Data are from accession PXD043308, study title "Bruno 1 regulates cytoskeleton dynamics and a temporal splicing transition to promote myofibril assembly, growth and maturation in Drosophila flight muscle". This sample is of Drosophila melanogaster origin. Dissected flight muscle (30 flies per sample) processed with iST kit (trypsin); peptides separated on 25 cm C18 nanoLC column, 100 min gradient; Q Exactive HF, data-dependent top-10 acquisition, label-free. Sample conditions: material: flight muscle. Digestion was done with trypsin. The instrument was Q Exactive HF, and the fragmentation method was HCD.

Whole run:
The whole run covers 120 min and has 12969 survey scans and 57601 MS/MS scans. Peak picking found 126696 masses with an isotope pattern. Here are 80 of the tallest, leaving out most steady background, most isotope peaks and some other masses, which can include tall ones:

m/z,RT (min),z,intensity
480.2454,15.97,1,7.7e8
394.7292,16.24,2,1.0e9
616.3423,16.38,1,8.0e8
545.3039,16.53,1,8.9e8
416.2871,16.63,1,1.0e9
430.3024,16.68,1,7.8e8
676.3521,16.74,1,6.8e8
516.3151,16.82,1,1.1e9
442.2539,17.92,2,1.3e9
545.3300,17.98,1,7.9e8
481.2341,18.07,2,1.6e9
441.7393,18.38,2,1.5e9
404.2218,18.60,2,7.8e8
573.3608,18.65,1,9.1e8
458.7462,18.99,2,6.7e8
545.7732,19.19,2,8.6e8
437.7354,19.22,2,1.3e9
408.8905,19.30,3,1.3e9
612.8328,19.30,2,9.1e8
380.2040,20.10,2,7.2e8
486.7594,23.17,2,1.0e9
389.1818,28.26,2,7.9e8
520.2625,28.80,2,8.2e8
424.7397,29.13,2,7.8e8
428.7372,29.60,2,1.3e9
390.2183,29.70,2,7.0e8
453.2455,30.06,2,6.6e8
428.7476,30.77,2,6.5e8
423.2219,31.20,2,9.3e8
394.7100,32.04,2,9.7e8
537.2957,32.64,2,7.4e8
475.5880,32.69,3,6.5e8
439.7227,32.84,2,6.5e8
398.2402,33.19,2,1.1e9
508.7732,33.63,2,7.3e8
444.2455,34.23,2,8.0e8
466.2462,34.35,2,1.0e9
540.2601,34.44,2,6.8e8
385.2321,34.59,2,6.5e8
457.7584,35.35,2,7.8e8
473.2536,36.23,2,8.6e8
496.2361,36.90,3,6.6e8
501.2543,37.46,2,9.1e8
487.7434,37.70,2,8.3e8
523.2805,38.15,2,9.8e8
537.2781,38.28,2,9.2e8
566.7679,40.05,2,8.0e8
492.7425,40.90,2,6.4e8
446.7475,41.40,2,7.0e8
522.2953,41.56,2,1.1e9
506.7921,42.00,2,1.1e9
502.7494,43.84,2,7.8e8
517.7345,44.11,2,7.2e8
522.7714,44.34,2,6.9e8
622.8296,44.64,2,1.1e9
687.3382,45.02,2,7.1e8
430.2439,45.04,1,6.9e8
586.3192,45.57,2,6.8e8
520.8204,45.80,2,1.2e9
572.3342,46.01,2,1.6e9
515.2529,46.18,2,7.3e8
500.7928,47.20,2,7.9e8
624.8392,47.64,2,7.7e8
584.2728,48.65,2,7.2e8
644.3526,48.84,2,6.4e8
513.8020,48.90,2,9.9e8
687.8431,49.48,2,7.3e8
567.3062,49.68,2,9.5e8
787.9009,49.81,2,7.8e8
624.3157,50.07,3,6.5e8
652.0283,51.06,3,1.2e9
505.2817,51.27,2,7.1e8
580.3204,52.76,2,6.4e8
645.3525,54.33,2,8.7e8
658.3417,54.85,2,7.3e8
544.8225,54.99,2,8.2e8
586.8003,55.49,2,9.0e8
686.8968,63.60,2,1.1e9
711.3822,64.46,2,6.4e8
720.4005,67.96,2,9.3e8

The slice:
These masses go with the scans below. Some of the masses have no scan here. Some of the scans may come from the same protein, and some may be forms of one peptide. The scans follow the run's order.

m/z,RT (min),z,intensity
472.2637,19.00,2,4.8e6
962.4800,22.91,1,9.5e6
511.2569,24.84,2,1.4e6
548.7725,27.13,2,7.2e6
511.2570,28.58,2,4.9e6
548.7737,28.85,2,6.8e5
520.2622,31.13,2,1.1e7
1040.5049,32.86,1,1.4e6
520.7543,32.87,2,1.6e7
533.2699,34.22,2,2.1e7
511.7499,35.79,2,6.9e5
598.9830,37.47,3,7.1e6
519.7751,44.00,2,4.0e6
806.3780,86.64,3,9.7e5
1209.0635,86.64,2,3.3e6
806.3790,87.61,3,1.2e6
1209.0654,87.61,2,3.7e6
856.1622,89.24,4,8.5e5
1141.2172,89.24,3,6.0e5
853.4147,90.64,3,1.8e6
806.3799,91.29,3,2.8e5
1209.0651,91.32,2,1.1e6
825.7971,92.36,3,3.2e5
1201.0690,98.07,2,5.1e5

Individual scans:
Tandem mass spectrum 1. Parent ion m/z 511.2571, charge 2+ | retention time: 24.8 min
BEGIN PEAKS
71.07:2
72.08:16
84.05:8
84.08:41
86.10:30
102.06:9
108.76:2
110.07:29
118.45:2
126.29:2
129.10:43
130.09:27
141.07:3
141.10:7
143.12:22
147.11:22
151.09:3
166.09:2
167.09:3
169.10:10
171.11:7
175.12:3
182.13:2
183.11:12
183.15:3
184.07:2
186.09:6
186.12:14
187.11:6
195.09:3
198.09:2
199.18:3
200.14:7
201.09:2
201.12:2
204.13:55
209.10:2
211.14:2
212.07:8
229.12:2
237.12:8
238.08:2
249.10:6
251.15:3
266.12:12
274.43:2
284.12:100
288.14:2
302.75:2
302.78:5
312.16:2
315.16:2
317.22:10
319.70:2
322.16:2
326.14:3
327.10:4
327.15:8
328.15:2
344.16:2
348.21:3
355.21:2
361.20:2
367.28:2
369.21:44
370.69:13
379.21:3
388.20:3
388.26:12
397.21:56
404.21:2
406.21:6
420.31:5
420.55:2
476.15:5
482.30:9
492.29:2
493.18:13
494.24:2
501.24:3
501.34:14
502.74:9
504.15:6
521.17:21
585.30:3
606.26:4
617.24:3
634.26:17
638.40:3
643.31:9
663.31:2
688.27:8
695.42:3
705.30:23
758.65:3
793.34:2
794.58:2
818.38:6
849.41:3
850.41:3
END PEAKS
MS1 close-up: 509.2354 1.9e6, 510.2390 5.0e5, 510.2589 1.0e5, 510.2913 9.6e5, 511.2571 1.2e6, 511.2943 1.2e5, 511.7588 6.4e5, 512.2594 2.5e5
Assignment: D(-18.01)NDGHLALGK
Match probability: 80%
Close rivals: DND(-18.01)GHLALGK 10%
Fragments explained for the first candidate:
ion	m/z
y1	147.11
y2	204.13
y3	317.22
y4	388.26
y5	501.34
y6	638.40
y6^2	319.70
y7	695.42
y7^2	348.21
b2	212.07
b3	327.10
b5	521.17
b6	634.26
b7	705.30
b8	818.38
y1-H2O	129.10
y1-NH3	130.09
y2-H2O	186.12
y2-NH3	187.11
y8-NH3^2	397.21
b5-NH3	504.15
b6-NH3	617.24
b7-NH3	688.27
a2	184.07
a5	493.18
a6	606.26
parent-NH3^2	502.74
LG-CO internal	143.12
GH-CO internal	167.09
LG internal	171.11
GH internal	195.09
HL internal	251.15
GHLA internal	379.21
immonium K-NH3	84.08
immonium L/I	86.10
immonium H	110.07

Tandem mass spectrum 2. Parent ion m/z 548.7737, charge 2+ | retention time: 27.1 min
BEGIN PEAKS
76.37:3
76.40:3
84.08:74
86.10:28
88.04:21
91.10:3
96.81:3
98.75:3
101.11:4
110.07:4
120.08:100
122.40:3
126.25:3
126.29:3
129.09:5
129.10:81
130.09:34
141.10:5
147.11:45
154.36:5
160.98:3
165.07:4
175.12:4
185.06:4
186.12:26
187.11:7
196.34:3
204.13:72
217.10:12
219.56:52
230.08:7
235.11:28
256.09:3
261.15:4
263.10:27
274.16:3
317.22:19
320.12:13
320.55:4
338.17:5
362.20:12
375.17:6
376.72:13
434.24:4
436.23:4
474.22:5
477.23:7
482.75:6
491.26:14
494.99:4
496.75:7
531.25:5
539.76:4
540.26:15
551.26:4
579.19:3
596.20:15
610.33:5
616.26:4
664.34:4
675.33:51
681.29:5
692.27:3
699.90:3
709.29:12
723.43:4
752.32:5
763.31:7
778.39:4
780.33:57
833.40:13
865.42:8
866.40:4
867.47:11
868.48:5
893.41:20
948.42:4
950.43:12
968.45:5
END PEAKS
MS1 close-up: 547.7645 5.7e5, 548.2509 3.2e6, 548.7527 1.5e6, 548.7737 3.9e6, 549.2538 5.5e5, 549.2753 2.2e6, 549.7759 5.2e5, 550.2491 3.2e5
Assignment: DNDGH(+57.02)LALGK
Match probability: 75%
Close rivals: n/a
Peaks accounted for:
ion	m/z
y1	147.11
y2	204.13
y3	317.22
y7^2	376.72
y8	867.47
y8^2	434.24
y9^2	491.26
b2	230.08
b5	596.20
b6	709.29
b7	780.33
b8	893.41
b9	950.43
y1-H2O	129.10
y1-NH3	130.09
y2-H2O	186.12
y2-NH3	187.11
y9-NH3^2	482.75
b5-NH3	579.19
b6-NH3	692.27
b7-NH3	763.31
a1	88.04
a6	681.29
a8	865.42
parent-H2O^2	539.76
parent-NH3^2	540.26
GH(+57.02)LA internal	436.23
immonium K-NH3	84.08
immonium L/I	86.10
immonium K	101.11
immonium H	110.07

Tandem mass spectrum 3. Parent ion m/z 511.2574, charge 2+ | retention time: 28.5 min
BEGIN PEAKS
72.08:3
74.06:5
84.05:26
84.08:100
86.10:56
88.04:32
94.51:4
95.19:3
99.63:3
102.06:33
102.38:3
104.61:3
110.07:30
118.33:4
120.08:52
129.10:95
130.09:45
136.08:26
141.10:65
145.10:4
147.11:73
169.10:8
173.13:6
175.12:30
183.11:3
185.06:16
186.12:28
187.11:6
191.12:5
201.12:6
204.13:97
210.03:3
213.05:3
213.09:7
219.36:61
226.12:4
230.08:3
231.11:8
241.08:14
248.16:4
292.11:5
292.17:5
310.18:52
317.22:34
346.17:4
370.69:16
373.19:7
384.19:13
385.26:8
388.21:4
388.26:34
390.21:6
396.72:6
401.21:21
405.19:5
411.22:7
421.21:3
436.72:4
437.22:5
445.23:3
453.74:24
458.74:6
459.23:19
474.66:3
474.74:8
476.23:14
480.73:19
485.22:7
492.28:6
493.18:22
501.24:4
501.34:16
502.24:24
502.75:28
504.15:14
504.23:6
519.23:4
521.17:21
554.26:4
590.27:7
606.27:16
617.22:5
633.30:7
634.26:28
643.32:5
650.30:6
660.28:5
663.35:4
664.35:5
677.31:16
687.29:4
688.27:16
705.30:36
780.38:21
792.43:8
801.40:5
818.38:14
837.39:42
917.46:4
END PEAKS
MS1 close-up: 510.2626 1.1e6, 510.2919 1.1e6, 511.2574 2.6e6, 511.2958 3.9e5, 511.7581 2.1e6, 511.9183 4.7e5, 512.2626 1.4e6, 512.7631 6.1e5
Assignment: DND(-18.01)GHLALGK
Match probability: 85%
Close rivals: n/a
Peaks accounted for:
ion	m/z
y1	147.11
y2	204.13
y3	317.22
y4	388.26
y5	501.34
y8	792.43
y8^2	396.72
y9^2	453.74
b2	230.08
b5	521.17
b6	634.26
b7	705.30
b8	818.38
y1-H2O	129.10
y1-NH3	130.09
y2-H2O	186.12
y2-NH3	187.11
y8-NH3^2	388.21
y9-NH3^2	445.23
b2-NH3	213.05
b5-NH3	504.15
b7-H2O	687.29
b7-NH3	688.27
a1	88.04
a5	493.18
a6	606.27
parent-NH3^2	502.75
D(-18.01)GH internal	292.11
D(-18.01)GHL internal	405.19
immonium K-NH3	84.08
immonium L/I	86.10
immonium H	110.07

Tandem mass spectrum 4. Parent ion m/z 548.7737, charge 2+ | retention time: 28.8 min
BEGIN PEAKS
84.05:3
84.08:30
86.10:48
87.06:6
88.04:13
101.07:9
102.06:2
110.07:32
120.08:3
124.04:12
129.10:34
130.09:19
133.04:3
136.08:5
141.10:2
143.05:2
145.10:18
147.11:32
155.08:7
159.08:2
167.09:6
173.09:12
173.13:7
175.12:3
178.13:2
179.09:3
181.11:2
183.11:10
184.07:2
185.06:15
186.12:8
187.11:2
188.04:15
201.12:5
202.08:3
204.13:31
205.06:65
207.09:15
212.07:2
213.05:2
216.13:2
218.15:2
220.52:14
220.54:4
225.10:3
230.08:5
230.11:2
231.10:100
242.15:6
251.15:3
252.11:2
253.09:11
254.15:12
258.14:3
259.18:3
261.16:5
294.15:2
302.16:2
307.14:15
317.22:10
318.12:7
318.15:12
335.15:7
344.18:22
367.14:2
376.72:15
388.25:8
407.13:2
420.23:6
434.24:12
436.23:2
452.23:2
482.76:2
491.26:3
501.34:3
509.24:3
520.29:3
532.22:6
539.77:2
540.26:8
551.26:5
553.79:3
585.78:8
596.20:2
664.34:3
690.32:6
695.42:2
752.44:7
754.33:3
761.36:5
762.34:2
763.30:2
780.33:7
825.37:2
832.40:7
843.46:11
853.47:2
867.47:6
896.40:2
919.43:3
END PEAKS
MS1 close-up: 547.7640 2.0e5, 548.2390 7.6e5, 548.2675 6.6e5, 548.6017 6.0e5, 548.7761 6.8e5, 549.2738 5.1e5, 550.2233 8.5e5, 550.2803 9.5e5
Against scan 3, this peptide measures about 75.03 Da heavier. Shared peaks include scan 3's b2, y1, y2, y3, y4 and y5. Shifted by that mass, divided by the ion's charge: scan 3's b5 to 596.20, b7 to 780.33, y8 to 867.47, y8^2 to 434.24, y9^2 to 491.26.
Assignment: DNDGH(+57.02)LALGK
Match probability: 75%
Close rivals: n/a
Peaks accounted for:
ion	m/z
y1	147.11
y2	204.13
y3	317.22
y4	388.25
y5	501.34
y6	695.42
y7	752.44
y7^2	376.72
y8	867.47
y8^2	434.24
y9^2	491.26
b2	230.08
b5	596.20
b7	780.33
y1-H2O	129.10
y1-NH3	130.09
y2-H2O	186.12
y2-NH3	187.11
b2-H2O	212.07
b2-NH3	213.05
b7-NH3	763.30
a1	88.04
a2	202.08
parent-H2O^2	539.77
parent-NH3^2	540.26
ALG internal	242.15
DGH(+57.02) internal	367.14
GH(+57.02)LA internal	436.23
immonium K-NH3	84.08
immonium L/I	86.10
immonium N	87.06
immonium H	110.07

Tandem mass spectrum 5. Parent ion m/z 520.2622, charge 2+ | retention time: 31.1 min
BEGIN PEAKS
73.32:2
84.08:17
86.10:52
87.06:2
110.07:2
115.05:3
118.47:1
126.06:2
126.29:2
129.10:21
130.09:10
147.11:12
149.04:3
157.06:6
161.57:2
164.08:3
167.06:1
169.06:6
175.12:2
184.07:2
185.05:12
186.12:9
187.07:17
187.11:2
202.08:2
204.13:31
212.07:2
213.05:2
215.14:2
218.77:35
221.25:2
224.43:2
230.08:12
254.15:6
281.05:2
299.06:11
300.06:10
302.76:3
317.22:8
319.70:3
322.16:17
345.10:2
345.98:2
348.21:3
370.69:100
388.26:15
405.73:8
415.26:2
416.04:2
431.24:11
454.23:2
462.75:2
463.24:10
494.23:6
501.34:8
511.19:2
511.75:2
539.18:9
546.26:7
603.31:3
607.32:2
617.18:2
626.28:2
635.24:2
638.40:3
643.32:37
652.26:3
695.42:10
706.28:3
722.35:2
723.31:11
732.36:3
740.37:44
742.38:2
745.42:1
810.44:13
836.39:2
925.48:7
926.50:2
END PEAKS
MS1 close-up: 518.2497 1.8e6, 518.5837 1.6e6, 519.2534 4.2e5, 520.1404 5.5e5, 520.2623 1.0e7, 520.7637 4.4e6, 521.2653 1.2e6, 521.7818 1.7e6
Against scan 3, this peptide measures about 18.01 Da heavier. Recurring here: scan 3's b2, y1, y2, y3, y4 and y5. Moved by the same mass: that scan's b5 to 539.18, b6 to 652.26, b7 to 723.31, b8 to 836.39, y8 to 810.44.
Assignment: DNDGHLALGK
Match probability: 99%
Close rivals: n/a
Peaks accounted for:
ion	m/z
y1	147.11
y2	204.13
y3	317.22
y4	388.26
y5	501.34
y6	638.40
y6^2	319.70
y7	695.42
y7^2	348.21
y8	810.44
y8^2	405.73
y9^2	462.75
b2	230.08
b3	345.10
b5	539.18
b6	652.26
b7	723.31
b8	836.39
y1-H2O	129.10
y1-NH3	130.09
y2-H2O	186.12
y2-NH3	187.11
y9-NH3^2	454.23
b2-H2O	212.07
b2-NH3	213.05
b6-NH3	635.24
b7-NH3	706.28
a2	202.08
a5	511.19
parent-NH3^2	511.75
immonium K-NH3	84.08
immonium L/I	86.10
immonium N	87.06
immonium H	110.07
Looks chimeric with: EGIPPDQQR [z=2] - y1 175.12, b2 187.07, y3 431.24, y4 546.26, y5 643.32, y6 740.37

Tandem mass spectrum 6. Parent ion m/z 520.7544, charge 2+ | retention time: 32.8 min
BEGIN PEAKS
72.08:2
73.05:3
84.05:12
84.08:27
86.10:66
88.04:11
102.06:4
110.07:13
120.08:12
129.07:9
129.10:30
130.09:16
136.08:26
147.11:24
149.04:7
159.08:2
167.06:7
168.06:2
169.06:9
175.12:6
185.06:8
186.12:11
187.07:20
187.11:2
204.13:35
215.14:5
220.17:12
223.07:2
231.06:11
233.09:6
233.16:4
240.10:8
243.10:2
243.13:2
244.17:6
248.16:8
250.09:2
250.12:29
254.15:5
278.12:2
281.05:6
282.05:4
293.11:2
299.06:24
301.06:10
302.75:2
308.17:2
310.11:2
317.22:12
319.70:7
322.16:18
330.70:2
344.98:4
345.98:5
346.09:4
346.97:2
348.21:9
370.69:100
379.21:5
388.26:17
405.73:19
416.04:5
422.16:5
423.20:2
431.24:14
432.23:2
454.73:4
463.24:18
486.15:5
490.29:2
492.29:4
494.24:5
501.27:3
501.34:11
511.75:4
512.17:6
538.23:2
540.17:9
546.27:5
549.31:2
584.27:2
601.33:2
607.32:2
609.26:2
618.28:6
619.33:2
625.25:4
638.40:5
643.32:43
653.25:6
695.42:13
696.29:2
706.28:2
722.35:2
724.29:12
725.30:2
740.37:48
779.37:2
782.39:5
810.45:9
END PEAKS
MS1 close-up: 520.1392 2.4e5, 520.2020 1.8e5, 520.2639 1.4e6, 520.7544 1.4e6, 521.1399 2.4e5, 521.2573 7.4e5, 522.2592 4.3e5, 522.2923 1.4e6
Compared with scan 5, the neutral mass is about 0.98 Da heavier. The peaks in common include scan 5's y4, y5, y6, y6^2, y7, y7^2, y8 and y8^2. Moved by the same mass: that scan's b2 to 231.06, b3 to 346.09, b5 to 540.17, b6 to 653.25, b7 to 724.29.
Assignment: DN(+0.98)DGHLALGK
Match probability: 99%
Close rivals: n/a
Peaks accounted for:
ion	m/z
y1	147.11
y2	204.13
y3	317.22
y4	388.26
y5	501.34
y6	638.40
y6^2	319.70
y7	695.42
y7^2	348.21
y8	810.45
y8^2	405.73
y9^2	463.24
b2	231.06
b3	346.09
b5	540.17
b6	653.25
b7	724.29
y1-H2O	129.10
y1-NH3	130.09
y2-H2O	186.12
y2-NH3	187.11
y9-NH3^2	454.73
b7-H2O	706.28
a1	88.04
a5	512.17
a6	625.25
a7	696.29
parent-H2O^2	511.75
GHL internal	308.17
GHLA internal	379.21
DGHL internal	423.20
immonium K-NH3	84.08
immonium L/I	86.10
immonium H	110.07

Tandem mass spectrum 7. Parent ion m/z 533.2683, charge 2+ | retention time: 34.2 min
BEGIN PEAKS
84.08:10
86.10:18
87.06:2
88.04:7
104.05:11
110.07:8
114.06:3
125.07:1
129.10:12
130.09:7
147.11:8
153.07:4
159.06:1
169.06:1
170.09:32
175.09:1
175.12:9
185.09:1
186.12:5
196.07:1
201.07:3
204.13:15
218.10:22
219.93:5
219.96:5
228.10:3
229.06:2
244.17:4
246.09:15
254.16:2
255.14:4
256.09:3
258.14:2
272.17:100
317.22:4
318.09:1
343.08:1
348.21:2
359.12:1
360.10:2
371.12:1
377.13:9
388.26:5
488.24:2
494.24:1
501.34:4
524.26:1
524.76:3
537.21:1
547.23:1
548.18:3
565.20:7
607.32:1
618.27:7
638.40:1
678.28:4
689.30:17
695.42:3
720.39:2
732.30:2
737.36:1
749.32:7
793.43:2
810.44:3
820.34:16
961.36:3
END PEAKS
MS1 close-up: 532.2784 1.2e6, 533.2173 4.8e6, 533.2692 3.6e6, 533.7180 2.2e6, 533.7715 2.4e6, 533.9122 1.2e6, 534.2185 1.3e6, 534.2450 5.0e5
Against scan 5, this peptide measures about 26.01 Da heavier. Shared peaks include scan 5's y2, y3, y4, y5, y6, y7, y7^2 and y8. Moved by the same mass: that scan's b2 to 256.09, b3 to 371.12, b5 to 565.20, b6 to 678.28, b7 to 749.32.
Assignment: (+26.02)-DNDGHLALGK
Match probability: 90%
Close rivals: n/a
Peaks accounted for:
ion	m/z
y1	147.11
y2	204.13
y3	317.22
y4	388.26
y5	501.34
y6	638.40
y7	695.42
y7^2	348.21
y8	810.44
b2	256.09
b3	371.12
b5	565.20
b6	678.28
b7	749.32
y1-H2O	129.10
y1-NH3	130.09
y2-H2O	186.12
a1	114.06
a2	228.10
a5	537.21
parent-H2O^2	524.26
parent-NH3^2	524.76
immonium K-NH3	84.08
immonium L/I	86.10
immonium N	87.06
immonium D	88.04
immonium H	110.07

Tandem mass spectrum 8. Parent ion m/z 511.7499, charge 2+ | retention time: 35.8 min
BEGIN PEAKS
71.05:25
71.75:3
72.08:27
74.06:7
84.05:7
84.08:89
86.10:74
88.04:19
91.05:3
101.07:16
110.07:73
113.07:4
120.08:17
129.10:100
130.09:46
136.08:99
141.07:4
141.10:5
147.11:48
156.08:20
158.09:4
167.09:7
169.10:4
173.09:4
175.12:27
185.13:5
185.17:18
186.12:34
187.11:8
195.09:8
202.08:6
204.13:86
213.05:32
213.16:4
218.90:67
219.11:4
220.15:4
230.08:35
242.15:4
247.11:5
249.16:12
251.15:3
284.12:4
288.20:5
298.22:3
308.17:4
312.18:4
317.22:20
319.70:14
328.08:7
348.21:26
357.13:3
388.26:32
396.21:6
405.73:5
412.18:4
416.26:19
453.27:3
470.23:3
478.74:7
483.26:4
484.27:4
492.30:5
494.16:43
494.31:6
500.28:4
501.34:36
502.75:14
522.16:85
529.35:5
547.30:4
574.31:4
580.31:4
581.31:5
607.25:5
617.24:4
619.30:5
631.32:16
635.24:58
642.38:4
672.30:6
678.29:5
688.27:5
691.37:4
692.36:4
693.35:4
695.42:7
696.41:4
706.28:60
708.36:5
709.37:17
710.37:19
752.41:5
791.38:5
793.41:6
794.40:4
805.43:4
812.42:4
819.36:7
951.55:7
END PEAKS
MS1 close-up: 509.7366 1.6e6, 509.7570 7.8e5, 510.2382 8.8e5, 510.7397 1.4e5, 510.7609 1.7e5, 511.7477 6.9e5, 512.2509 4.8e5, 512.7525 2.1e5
Relative to scan 5, this peptide measures about 17.02 Da lighter. Shared peaks include that scan's y2, y3, y4, y5, y6^2, y7, y7^2 and y8^2. Shifted by that mass: scan 5's b2 to 213.05, b3 to 328.08, b5 to 522.16, b6 to 635.24, b7 to 706.28.
Assignment: DN(-17.03)DGHLALGK
Match probability: 70%
Close rivals: n/a
Peaks accounted for:
ion	m/z
y1	147.11
y2	204.13
y3	317.22
y4	388.26
y5	501.34
y6^2	319.70
y7	695.42
y7^2	348.21
y8^2	405.73
b2	213.05
b3	328.08
b5	522.16
b6	635.24
b7	706.28
y1-H2O	129.10
y1-NH3	130.09
y2-H2O	186.12
y2-NH3	187.11
y8-NH3	793.41
b7-H2O	688.27
a1	88.04
a5	494.16
a6	607.25
a7	678.29
parent-H2O^2	502.75
GH-CO internal	167.09
LA internal	185.13
GH internal	195.09
ALG internal	242.15
HL internal	251.15
LAL internal	298.22
GHL internal	308.17
immonium K-NH3	84.08
immonium L/I	86.10
immonium H	110.07

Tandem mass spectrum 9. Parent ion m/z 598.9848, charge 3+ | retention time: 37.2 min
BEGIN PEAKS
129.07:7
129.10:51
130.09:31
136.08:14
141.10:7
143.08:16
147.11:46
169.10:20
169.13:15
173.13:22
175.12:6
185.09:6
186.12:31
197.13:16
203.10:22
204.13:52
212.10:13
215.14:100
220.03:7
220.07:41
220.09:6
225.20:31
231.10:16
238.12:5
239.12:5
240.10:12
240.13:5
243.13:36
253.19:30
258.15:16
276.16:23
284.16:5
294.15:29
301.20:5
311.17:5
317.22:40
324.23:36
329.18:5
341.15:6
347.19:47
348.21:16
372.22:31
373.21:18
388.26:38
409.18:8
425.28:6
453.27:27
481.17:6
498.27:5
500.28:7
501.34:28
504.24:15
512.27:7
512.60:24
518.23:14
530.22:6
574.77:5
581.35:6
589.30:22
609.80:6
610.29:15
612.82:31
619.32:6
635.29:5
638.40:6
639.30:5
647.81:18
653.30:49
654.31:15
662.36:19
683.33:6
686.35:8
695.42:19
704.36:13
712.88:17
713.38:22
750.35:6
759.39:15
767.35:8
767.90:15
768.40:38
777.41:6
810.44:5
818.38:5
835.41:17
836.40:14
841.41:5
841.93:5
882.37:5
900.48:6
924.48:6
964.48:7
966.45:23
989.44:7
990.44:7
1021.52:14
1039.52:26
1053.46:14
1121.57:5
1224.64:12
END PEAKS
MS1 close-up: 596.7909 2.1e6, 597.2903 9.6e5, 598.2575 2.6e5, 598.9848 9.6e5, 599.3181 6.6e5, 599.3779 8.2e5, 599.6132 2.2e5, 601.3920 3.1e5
Compared with scan 5, this peptide measures about 755.42 Da heavier. Shared peaks include scan 5's y2, y3, y4, y5, y6, y7, y7^2 and y8.
Assignment: LEQTVK(+57.02)DNDGHLALGK
Match probability: 90%
Close rivals: n/a
Peaks accounted for:
ion	m/z
y1	147.11
y2	204.13
y3	317.22
y4	388.26
y5	501.34
y6	638.40
y7	695.42
y7^2	348.21
y8	810.44
y9	924.48
y10	1039.52
y11	1224.64
y11^2	612.82
y12^2	662.36
y13^2	712.88
y15^2	841.41
b2	243.13
b11^2	647.81
b12^2	704.36
y1-H2O	129.10
y1-NH3	130.09
y2-H2O	186.12
y10-H2O	1021.52
y14-H2O^2	767.90
y14-NH3^2	768.40
b11-NH3^2	639.30
a2	215.14
QTV-H2O internal	311.17
QTV internal	329.18
K(+57.02)DND internal	530.22
y13^2 isotope	713.38

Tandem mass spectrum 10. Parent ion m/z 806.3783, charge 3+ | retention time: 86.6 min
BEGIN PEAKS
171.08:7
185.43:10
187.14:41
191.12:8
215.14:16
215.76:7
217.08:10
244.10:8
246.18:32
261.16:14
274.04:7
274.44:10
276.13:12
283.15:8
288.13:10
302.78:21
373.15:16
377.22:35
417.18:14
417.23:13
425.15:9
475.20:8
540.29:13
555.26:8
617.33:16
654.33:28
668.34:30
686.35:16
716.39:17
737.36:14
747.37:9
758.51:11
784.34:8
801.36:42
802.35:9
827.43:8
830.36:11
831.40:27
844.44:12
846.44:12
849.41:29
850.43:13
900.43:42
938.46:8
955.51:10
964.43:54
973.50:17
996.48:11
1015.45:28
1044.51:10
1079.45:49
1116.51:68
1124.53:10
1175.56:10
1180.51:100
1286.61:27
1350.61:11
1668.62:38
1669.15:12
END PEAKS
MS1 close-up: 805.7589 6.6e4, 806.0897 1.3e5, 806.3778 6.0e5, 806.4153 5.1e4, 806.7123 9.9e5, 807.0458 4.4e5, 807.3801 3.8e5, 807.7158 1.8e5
Assignment: LTWADVYFAGITDYM(+15.99)NYMVK
Match probability: 99%
Close rivals: n/a
Peaks accounted for:
ion	m/z
y2	246.18
y3	377.22
y4	540.29
y5	654.33
y6	801.36
y7	964.43
y8	1079.45
y9	1180.51
y11	1350.61
b2	215.14
b6	686.35
b7	849.41
b8	996.48
b10	1124.53
y6-CH4SO	737.36
y6-NH3	784.34
y7-CH4SO	900.43
y8-CH4SO	1015.45
y9-CH4SO	1116.51
y11-CH4SO	1286.61
b6-H2O	668.34
b7-H2O	831.40
a2	187.14
TD internal	217.08
FAG internal	276.13
TW internal	288.13
WAD internal	373.15
YM(+15.99)N internal	425.15

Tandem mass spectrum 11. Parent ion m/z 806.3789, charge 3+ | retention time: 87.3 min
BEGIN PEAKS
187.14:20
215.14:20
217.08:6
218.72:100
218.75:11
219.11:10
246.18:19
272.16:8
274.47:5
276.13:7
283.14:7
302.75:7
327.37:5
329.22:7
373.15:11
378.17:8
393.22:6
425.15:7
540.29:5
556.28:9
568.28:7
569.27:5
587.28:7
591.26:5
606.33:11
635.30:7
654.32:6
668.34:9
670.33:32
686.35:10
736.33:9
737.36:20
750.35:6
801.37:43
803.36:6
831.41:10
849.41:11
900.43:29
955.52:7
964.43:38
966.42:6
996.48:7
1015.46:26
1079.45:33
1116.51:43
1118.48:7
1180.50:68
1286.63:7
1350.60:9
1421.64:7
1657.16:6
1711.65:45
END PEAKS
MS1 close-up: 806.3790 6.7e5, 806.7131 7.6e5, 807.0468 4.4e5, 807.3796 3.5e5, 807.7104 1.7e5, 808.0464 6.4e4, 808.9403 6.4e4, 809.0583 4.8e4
Same precursor as scan 10. A modification may sit on another residue here, which would move the fragments between the two sites. Recurring here: that scan's b7, b8, y2, y6, y7, y8, y9 and y11.
Assignment: LTWADVYFAGITDYMNYM(+15.99)VK
Match probability: 99%
Close rivals: n/a
Peaks accounted for:
ion	m/z
y2	246.18
y3	393.22
y4	556.28
y5	670.33
y6	801.37
y7	964.43
y8	1079.45
y9	1180.50
y11	1350.60
y12	1421.64
b2	215.14
b5	587.28
b6	686.35
b7	849.41
b8	996.48
y3-CH4SO	329.22
y5-CH4SO	606.33
y7-CH4SO	900.43
y8-CH4SO	1015.46
b5-H2O	569.27
b6-H2O	668.34
b7-H2O	831.41
a2	187.14
TD internal	217.08
FA internal	219.11
GIT internal	272.16
FAG internal	276.13
WAD internal	373.15
DVY internal	378.17
NYM(+15.99) internal	425.15

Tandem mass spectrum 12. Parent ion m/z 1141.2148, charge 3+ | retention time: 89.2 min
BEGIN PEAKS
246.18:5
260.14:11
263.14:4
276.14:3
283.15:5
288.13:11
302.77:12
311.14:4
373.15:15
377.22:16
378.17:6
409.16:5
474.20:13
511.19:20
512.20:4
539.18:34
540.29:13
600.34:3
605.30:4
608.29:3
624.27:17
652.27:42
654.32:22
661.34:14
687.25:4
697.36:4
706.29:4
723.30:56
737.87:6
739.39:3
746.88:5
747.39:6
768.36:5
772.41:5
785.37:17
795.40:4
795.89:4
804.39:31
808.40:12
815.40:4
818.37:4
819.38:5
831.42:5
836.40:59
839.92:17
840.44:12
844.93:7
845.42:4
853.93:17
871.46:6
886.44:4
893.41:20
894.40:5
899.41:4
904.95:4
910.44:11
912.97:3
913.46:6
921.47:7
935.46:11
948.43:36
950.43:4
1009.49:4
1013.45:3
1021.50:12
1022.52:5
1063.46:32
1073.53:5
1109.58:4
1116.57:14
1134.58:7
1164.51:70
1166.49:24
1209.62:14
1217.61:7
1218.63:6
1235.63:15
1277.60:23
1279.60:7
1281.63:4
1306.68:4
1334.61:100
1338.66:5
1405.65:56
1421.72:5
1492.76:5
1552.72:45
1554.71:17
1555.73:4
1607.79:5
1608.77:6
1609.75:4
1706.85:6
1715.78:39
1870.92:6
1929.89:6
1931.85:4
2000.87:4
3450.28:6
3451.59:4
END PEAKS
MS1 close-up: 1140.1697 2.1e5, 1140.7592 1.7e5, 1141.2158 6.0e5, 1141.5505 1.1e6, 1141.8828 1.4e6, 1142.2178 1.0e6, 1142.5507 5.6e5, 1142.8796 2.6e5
Against scan 5, the neutral mass is about 2382.11 Da heavier. Recurring here: that scan's b5, b6, b7 and b8.
Assignment: DNDGHLALGKLTWADVYFAGITDYMNYMVK
Match probability: 99%
Close rivals: n/a
Peaks accounted for:
ion	m/z
y2	246.18
y3	377.22
y4	540.29
y5	654.32
y6	785.37
y7	948.43
y8	1063.46
y9	1164.51
y10	1277.60
y11	1334.61
y12	1405.65
y13	1552.72
y14	1715.78
y16	1929.89
b5	539.18
b6	652.27
b7	723.30
b8	836.40
b9	893.41
b10	1021.50
b11	1134.58
b12	1235.63
b13	1421.72
b14	1492.76
b14^2	746.88
b15	1607.79
b15^2	804.39
b16	1706.85
b16^2	853.93
b17^2	935.46
y13-NH3^2	768.36
y15-NH3^2	899.41
b7-NH3	706.29
b8-H2O	818.37
b8-NH3	819.38
b11-H2O	1116.57
b12-H2O	1217.61
b12-NH3	1218.63
b14-H2O^2	737.87
b15-H2O^2	795.40
b15-NH3^2	795.89
b16-H2O^2	844.93
b16-NH3^2	845.42
a5	511.19
a6	624.27
a8	808.40
TW-CO internal	260.14
VY internal	263.14
FAG internal	276.14
YF-CO internal	283.15
TW internal	288.13
YF internal	311.14
WAD internal	373.15
DVY internal	378.17
YMN internal	409.16
TWAD internal	474.20
b14^2 isotope	747.39

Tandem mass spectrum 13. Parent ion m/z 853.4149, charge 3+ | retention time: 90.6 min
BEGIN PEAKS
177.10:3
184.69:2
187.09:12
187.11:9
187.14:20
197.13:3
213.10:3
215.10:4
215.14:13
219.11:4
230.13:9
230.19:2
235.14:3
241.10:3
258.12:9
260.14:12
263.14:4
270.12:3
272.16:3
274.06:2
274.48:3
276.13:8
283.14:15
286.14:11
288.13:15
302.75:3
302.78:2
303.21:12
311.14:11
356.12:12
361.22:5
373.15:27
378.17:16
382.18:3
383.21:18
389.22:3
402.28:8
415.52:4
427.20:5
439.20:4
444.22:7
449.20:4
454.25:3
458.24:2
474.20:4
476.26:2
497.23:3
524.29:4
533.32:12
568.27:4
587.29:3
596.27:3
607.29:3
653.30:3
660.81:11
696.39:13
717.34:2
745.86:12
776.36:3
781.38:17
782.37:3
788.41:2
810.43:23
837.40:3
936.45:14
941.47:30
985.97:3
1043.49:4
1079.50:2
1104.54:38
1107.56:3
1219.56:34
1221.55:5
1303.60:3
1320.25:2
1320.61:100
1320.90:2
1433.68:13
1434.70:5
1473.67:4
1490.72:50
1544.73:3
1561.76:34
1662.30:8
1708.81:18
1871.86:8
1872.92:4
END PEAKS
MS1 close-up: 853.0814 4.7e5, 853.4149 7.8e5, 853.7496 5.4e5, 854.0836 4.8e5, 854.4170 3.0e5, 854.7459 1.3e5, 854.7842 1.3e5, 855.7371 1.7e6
Assignment: LTWADVYFAGITDYMNYMVKR with an M+1 precursor
Match probability: 99%
Close rivals: n/a
Peaks accounted for:
ion	m/z
y2	303.21
y3	402.28
y4	533.32
y5	696.39
y6	810.43
y7	941.47
y8	1104.54
y9	1219.56
y10	1320.61
y10^2	660.81
y11	1433.68
y11^2	717.34
y12	1490.72
y12^2	745.86
y13	1561.76
y13^2	781.38
y14	1708.81
y15	1871.86
y15^2	936.45
y16^2	985.97
y17^2	1043.49
b2	215.14
b5	587.29
y10-NH3	1303.60
y12-NH3	1473.67
y13-NH3	1544.73
b2-H2O	197.13
b3-H2O	383.21
b4-H2O	454.25
a2	187.14
DV-CO internal	187.11
DV internal	215.10
FA internal	219.11
WA-CO internal	230.13
VY-CO internal	235.14
WA internal	258.12
TW-CO internal	260.14
VY internal	263.14
TW-H2O internal	270.12
GIT internal	272.16
FAG internal	276.13
YF-CO internal	283.14
ADV internal	286.14
TW internal	288.13
YF internal	311.14
WAD internal	373.15
DVY internal	378.17
YFA internal	382.18
FAGI internal	389.22
YFAG internal	439.20
TWAD internal	474.20

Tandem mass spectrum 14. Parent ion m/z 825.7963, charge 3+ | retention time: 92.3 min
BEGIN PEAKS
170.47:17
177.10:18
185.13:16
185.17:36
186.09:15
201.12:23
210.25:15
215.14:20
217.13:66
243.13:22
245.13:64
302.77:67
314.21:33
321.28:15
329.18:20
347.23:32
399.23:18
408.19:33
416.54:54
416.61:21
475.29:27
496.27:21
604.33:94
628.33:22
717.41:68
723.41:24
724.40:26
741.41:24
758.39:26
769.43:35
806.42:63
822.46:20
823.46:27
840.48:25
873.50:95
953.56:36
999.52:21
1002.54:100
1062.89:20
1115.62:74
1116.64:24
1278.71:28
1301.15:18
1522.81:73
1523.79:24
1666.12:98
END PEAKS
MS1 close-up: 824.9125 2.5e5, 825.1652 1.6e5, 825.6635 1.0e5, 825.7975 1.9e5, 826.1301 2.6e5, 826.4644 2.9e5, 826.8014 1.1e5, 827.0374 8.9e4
Assignment: LVTLNAEVIPFYLEK(+27.99)LEQTVK
Match probability: 90%
Close rivals: n/a
Peaks accounted for:
ion	m/z
y3	347.23
y4	475.29
y5	604.33
y6	717.41
y7	873.50
y8	1002.54
y9	1115.62
y12	1522.81
b3	314.21
b7	741.41
b8	840.48
b9	953.56
b7-H2O	723.41
b8-H2O	822.46
b8-NH3	823.46
a2	185.17
NA internal	186.09
VT internal	201.12
TL internal	215.14
PF-CO internal	217.13
LE internal	243.13
PF internal	245.13
TLN internal	329.18
PFY internal	408.19

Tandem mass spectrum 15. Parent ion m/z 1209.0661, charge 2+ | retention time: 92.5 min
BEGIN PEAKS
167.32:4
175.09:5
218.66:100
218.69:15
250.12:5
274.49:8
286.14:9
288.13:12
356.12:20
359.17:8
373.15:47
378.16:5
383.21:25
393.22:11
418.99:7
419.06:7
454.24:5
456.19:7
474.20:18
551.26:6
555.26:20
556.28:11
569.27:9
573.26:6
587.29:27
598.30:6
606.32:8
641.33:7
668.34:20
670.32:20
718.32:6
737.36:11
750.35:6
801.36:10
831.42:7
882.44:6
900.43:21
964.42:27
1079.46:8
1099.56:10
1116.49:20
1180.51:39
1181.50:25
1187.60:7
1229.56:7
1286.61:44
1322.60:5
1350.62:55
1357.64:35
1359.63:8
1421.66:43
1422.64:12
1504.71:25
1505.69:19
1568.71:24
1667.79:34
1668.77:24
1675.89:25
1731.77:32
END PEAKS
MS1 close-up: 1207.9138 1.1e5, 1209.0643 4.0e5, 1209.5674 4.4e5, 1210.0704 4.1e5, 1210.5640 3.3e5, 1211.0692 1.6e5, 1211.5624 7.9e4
Same neutral mass as scan 11, in a different charge state, but 5 min later. The peaks in common include that scan's y4, y5, y6, y7, y8, y9, y11 and y12.
Assignment: LTWADVYFAGITDYMNYM(+15.99)VK
Match probability: 99%
Close rivals: n/a
Peaks accounted for:
ion	m/z
y3	393.22
y4	556.28
y5	670.32
y6	801.36
y7	964.42
y8	1079.46
y9	1180.51
y11	1350.62
y12	1421.66
y13	1568.71
y14	1731.77
b5	587.29
y5-CH4SO	606.32
y7-CH4SO	900.43
y11-CH4SO	1286.61
y12-CH4SO	1357.64
y13-CH4SO	1504.71
y14-CH4SO	1667.79
b3-H2O	383.21
b4-H2O	454.24
b5-H2O	569.27
b6-H2O	668.34
b7-H2O	831.42
ADV internal	286.14
TWA internal	359.17
WAD internal	373.15
DVY internal	378.16
TWAD internal	474.20

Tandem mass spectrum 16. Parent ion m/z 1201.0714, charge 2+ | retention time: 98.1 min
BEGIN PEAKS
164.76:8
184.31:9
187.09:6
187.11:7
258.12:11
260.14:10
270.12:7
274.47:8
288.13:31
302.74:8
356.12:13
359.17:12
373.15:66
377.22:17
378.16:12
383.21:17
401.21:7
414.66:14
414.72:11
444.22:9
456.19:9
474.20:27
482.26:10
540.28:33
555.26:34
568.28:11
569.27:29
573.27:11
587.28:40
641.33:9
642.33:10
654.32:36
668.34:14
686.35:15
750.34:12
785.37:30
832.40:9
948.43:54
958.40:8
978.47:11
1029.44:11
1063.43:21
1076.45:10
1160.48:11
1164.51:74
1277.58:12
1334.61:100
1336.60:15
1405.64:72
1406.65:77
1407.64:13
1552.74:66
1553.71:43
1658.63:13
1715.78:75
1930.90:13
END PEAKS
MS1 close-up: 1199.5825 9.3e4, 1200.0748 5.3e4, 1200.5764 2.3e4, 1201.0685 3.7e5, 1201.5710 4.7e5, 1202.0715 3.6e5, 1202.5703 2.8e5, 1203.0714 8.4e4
Compared with scan 10, this peptide measures about 15.98 Da lighter. Recurring here: scan 10's b6, y3, y4 and y5. Moved by the same mass: that scan's y6 to 785.37, y7 to 948.43, y9 to 1164.51, y11 to 1334.61.
Assignment: LTWADVYFAGITDYMNYMVK
Match probability: 99%
Close rivals: n/a
Peaks accounted for:
ion	m/z
y3	377.22
y4	540.28
y5	654.32
y6	785.37
y7	948.43
y9	1164.51
y10	1277.58
y11	1334.61
y12	1405.64
y13	1552.74
y14	1715.78
b3	401.21
b5	587.28
b6	686.35
b3-H2O	383.21
b5-H2O	569.27
b6-H2O	668.34
b8-H2O	978.47
WA internal	258.12
TW-CO internal	260.14
TW internal	288.13
TWA internal	359.17
WAD internal	373.15
DVY internal	378.16
TWAD internal	474.20
y12 isotope	1406.65

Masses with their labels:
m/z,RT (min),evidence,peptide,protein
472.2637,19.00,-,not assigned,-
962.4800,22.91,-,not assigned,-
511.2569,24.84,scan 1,D(-18.01)NDGHLALGK (site uncertain),GstS1
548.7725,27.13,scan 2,DNDGH(+57.02)LALGK (uncertain),"GstS1, if the peptide is right"
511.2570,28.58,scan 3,DND(-18.01)GHLALGK,GstS1
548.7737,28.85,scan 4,DNDGH(+57.02)LALGK (uncertain),"GstS1, if the peptide is right"
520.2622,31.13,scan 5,DNDGHLALGK,GstS1
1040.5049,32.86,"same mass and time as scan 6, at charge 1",DN(+0.98)DGHLALGK,GstS1
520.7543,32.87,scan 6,DN(+0.98)DGHLALGK,GstS1
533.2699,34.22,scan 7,(+26.02)-DNDGHLALGK,GstS1
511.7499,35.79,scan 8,DN(-17.03)DGHLALGK (uncertain),"GstS1, if the peptide is right"
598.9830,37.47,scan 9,LEQTVK(+57.02)DNDGHLALGK,GstS1
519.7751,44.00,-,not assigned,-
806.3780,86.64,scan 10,LTWADVYFAGITDYM(+15.99)NYMVK,GstS1
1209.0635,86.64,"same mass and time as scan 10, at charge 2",LTWADVYFAGITDYM(+15.99)NYMVK,GstS1
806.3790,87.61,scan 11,LTWADVYFAGITDYMNYM(+15.99)VK,GstS1
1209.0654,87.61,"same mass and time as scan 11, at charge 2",LTWADVYFAGITDYMNYM(+15.99)VK,GstS1
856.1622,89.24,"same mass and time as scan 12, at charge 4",DNDGHLALGKLTWADVYFAGITDYMNYMVK,GstS1
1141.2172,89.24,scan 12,DNDGHLALGKLTWADVYFAGITDYMNYMVK,GstS1
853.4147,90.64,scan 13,LTWADVYFAGITDYMNYMVKR with an M+1 precursor,GstS1
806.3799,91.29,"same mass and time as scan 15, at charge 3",LTWADVYFAGITDYMNYM(+15.99)VK,GstS1
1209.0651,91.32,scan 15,LTWADVYFAGITDYMNYM(+15.99)VK,GstS1
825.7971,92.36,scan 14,LVTLNAEVIPFYLEK(+27.99)LEQTVK,GstS1
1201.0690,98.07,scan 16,LTWADVYFAGITDYMNYMVK,GstS1

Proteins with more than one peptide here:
- Scans 1, 3, 5, 6, 7, 9, 10, 11, 12, 13, 14, 15 and 16: 6 peptides of Glutathione S-transferase S1 (GstS1, P41043). These scans cover residues 164-215 of its 249 residues. Scans 2, 4 and 8 may belong here too.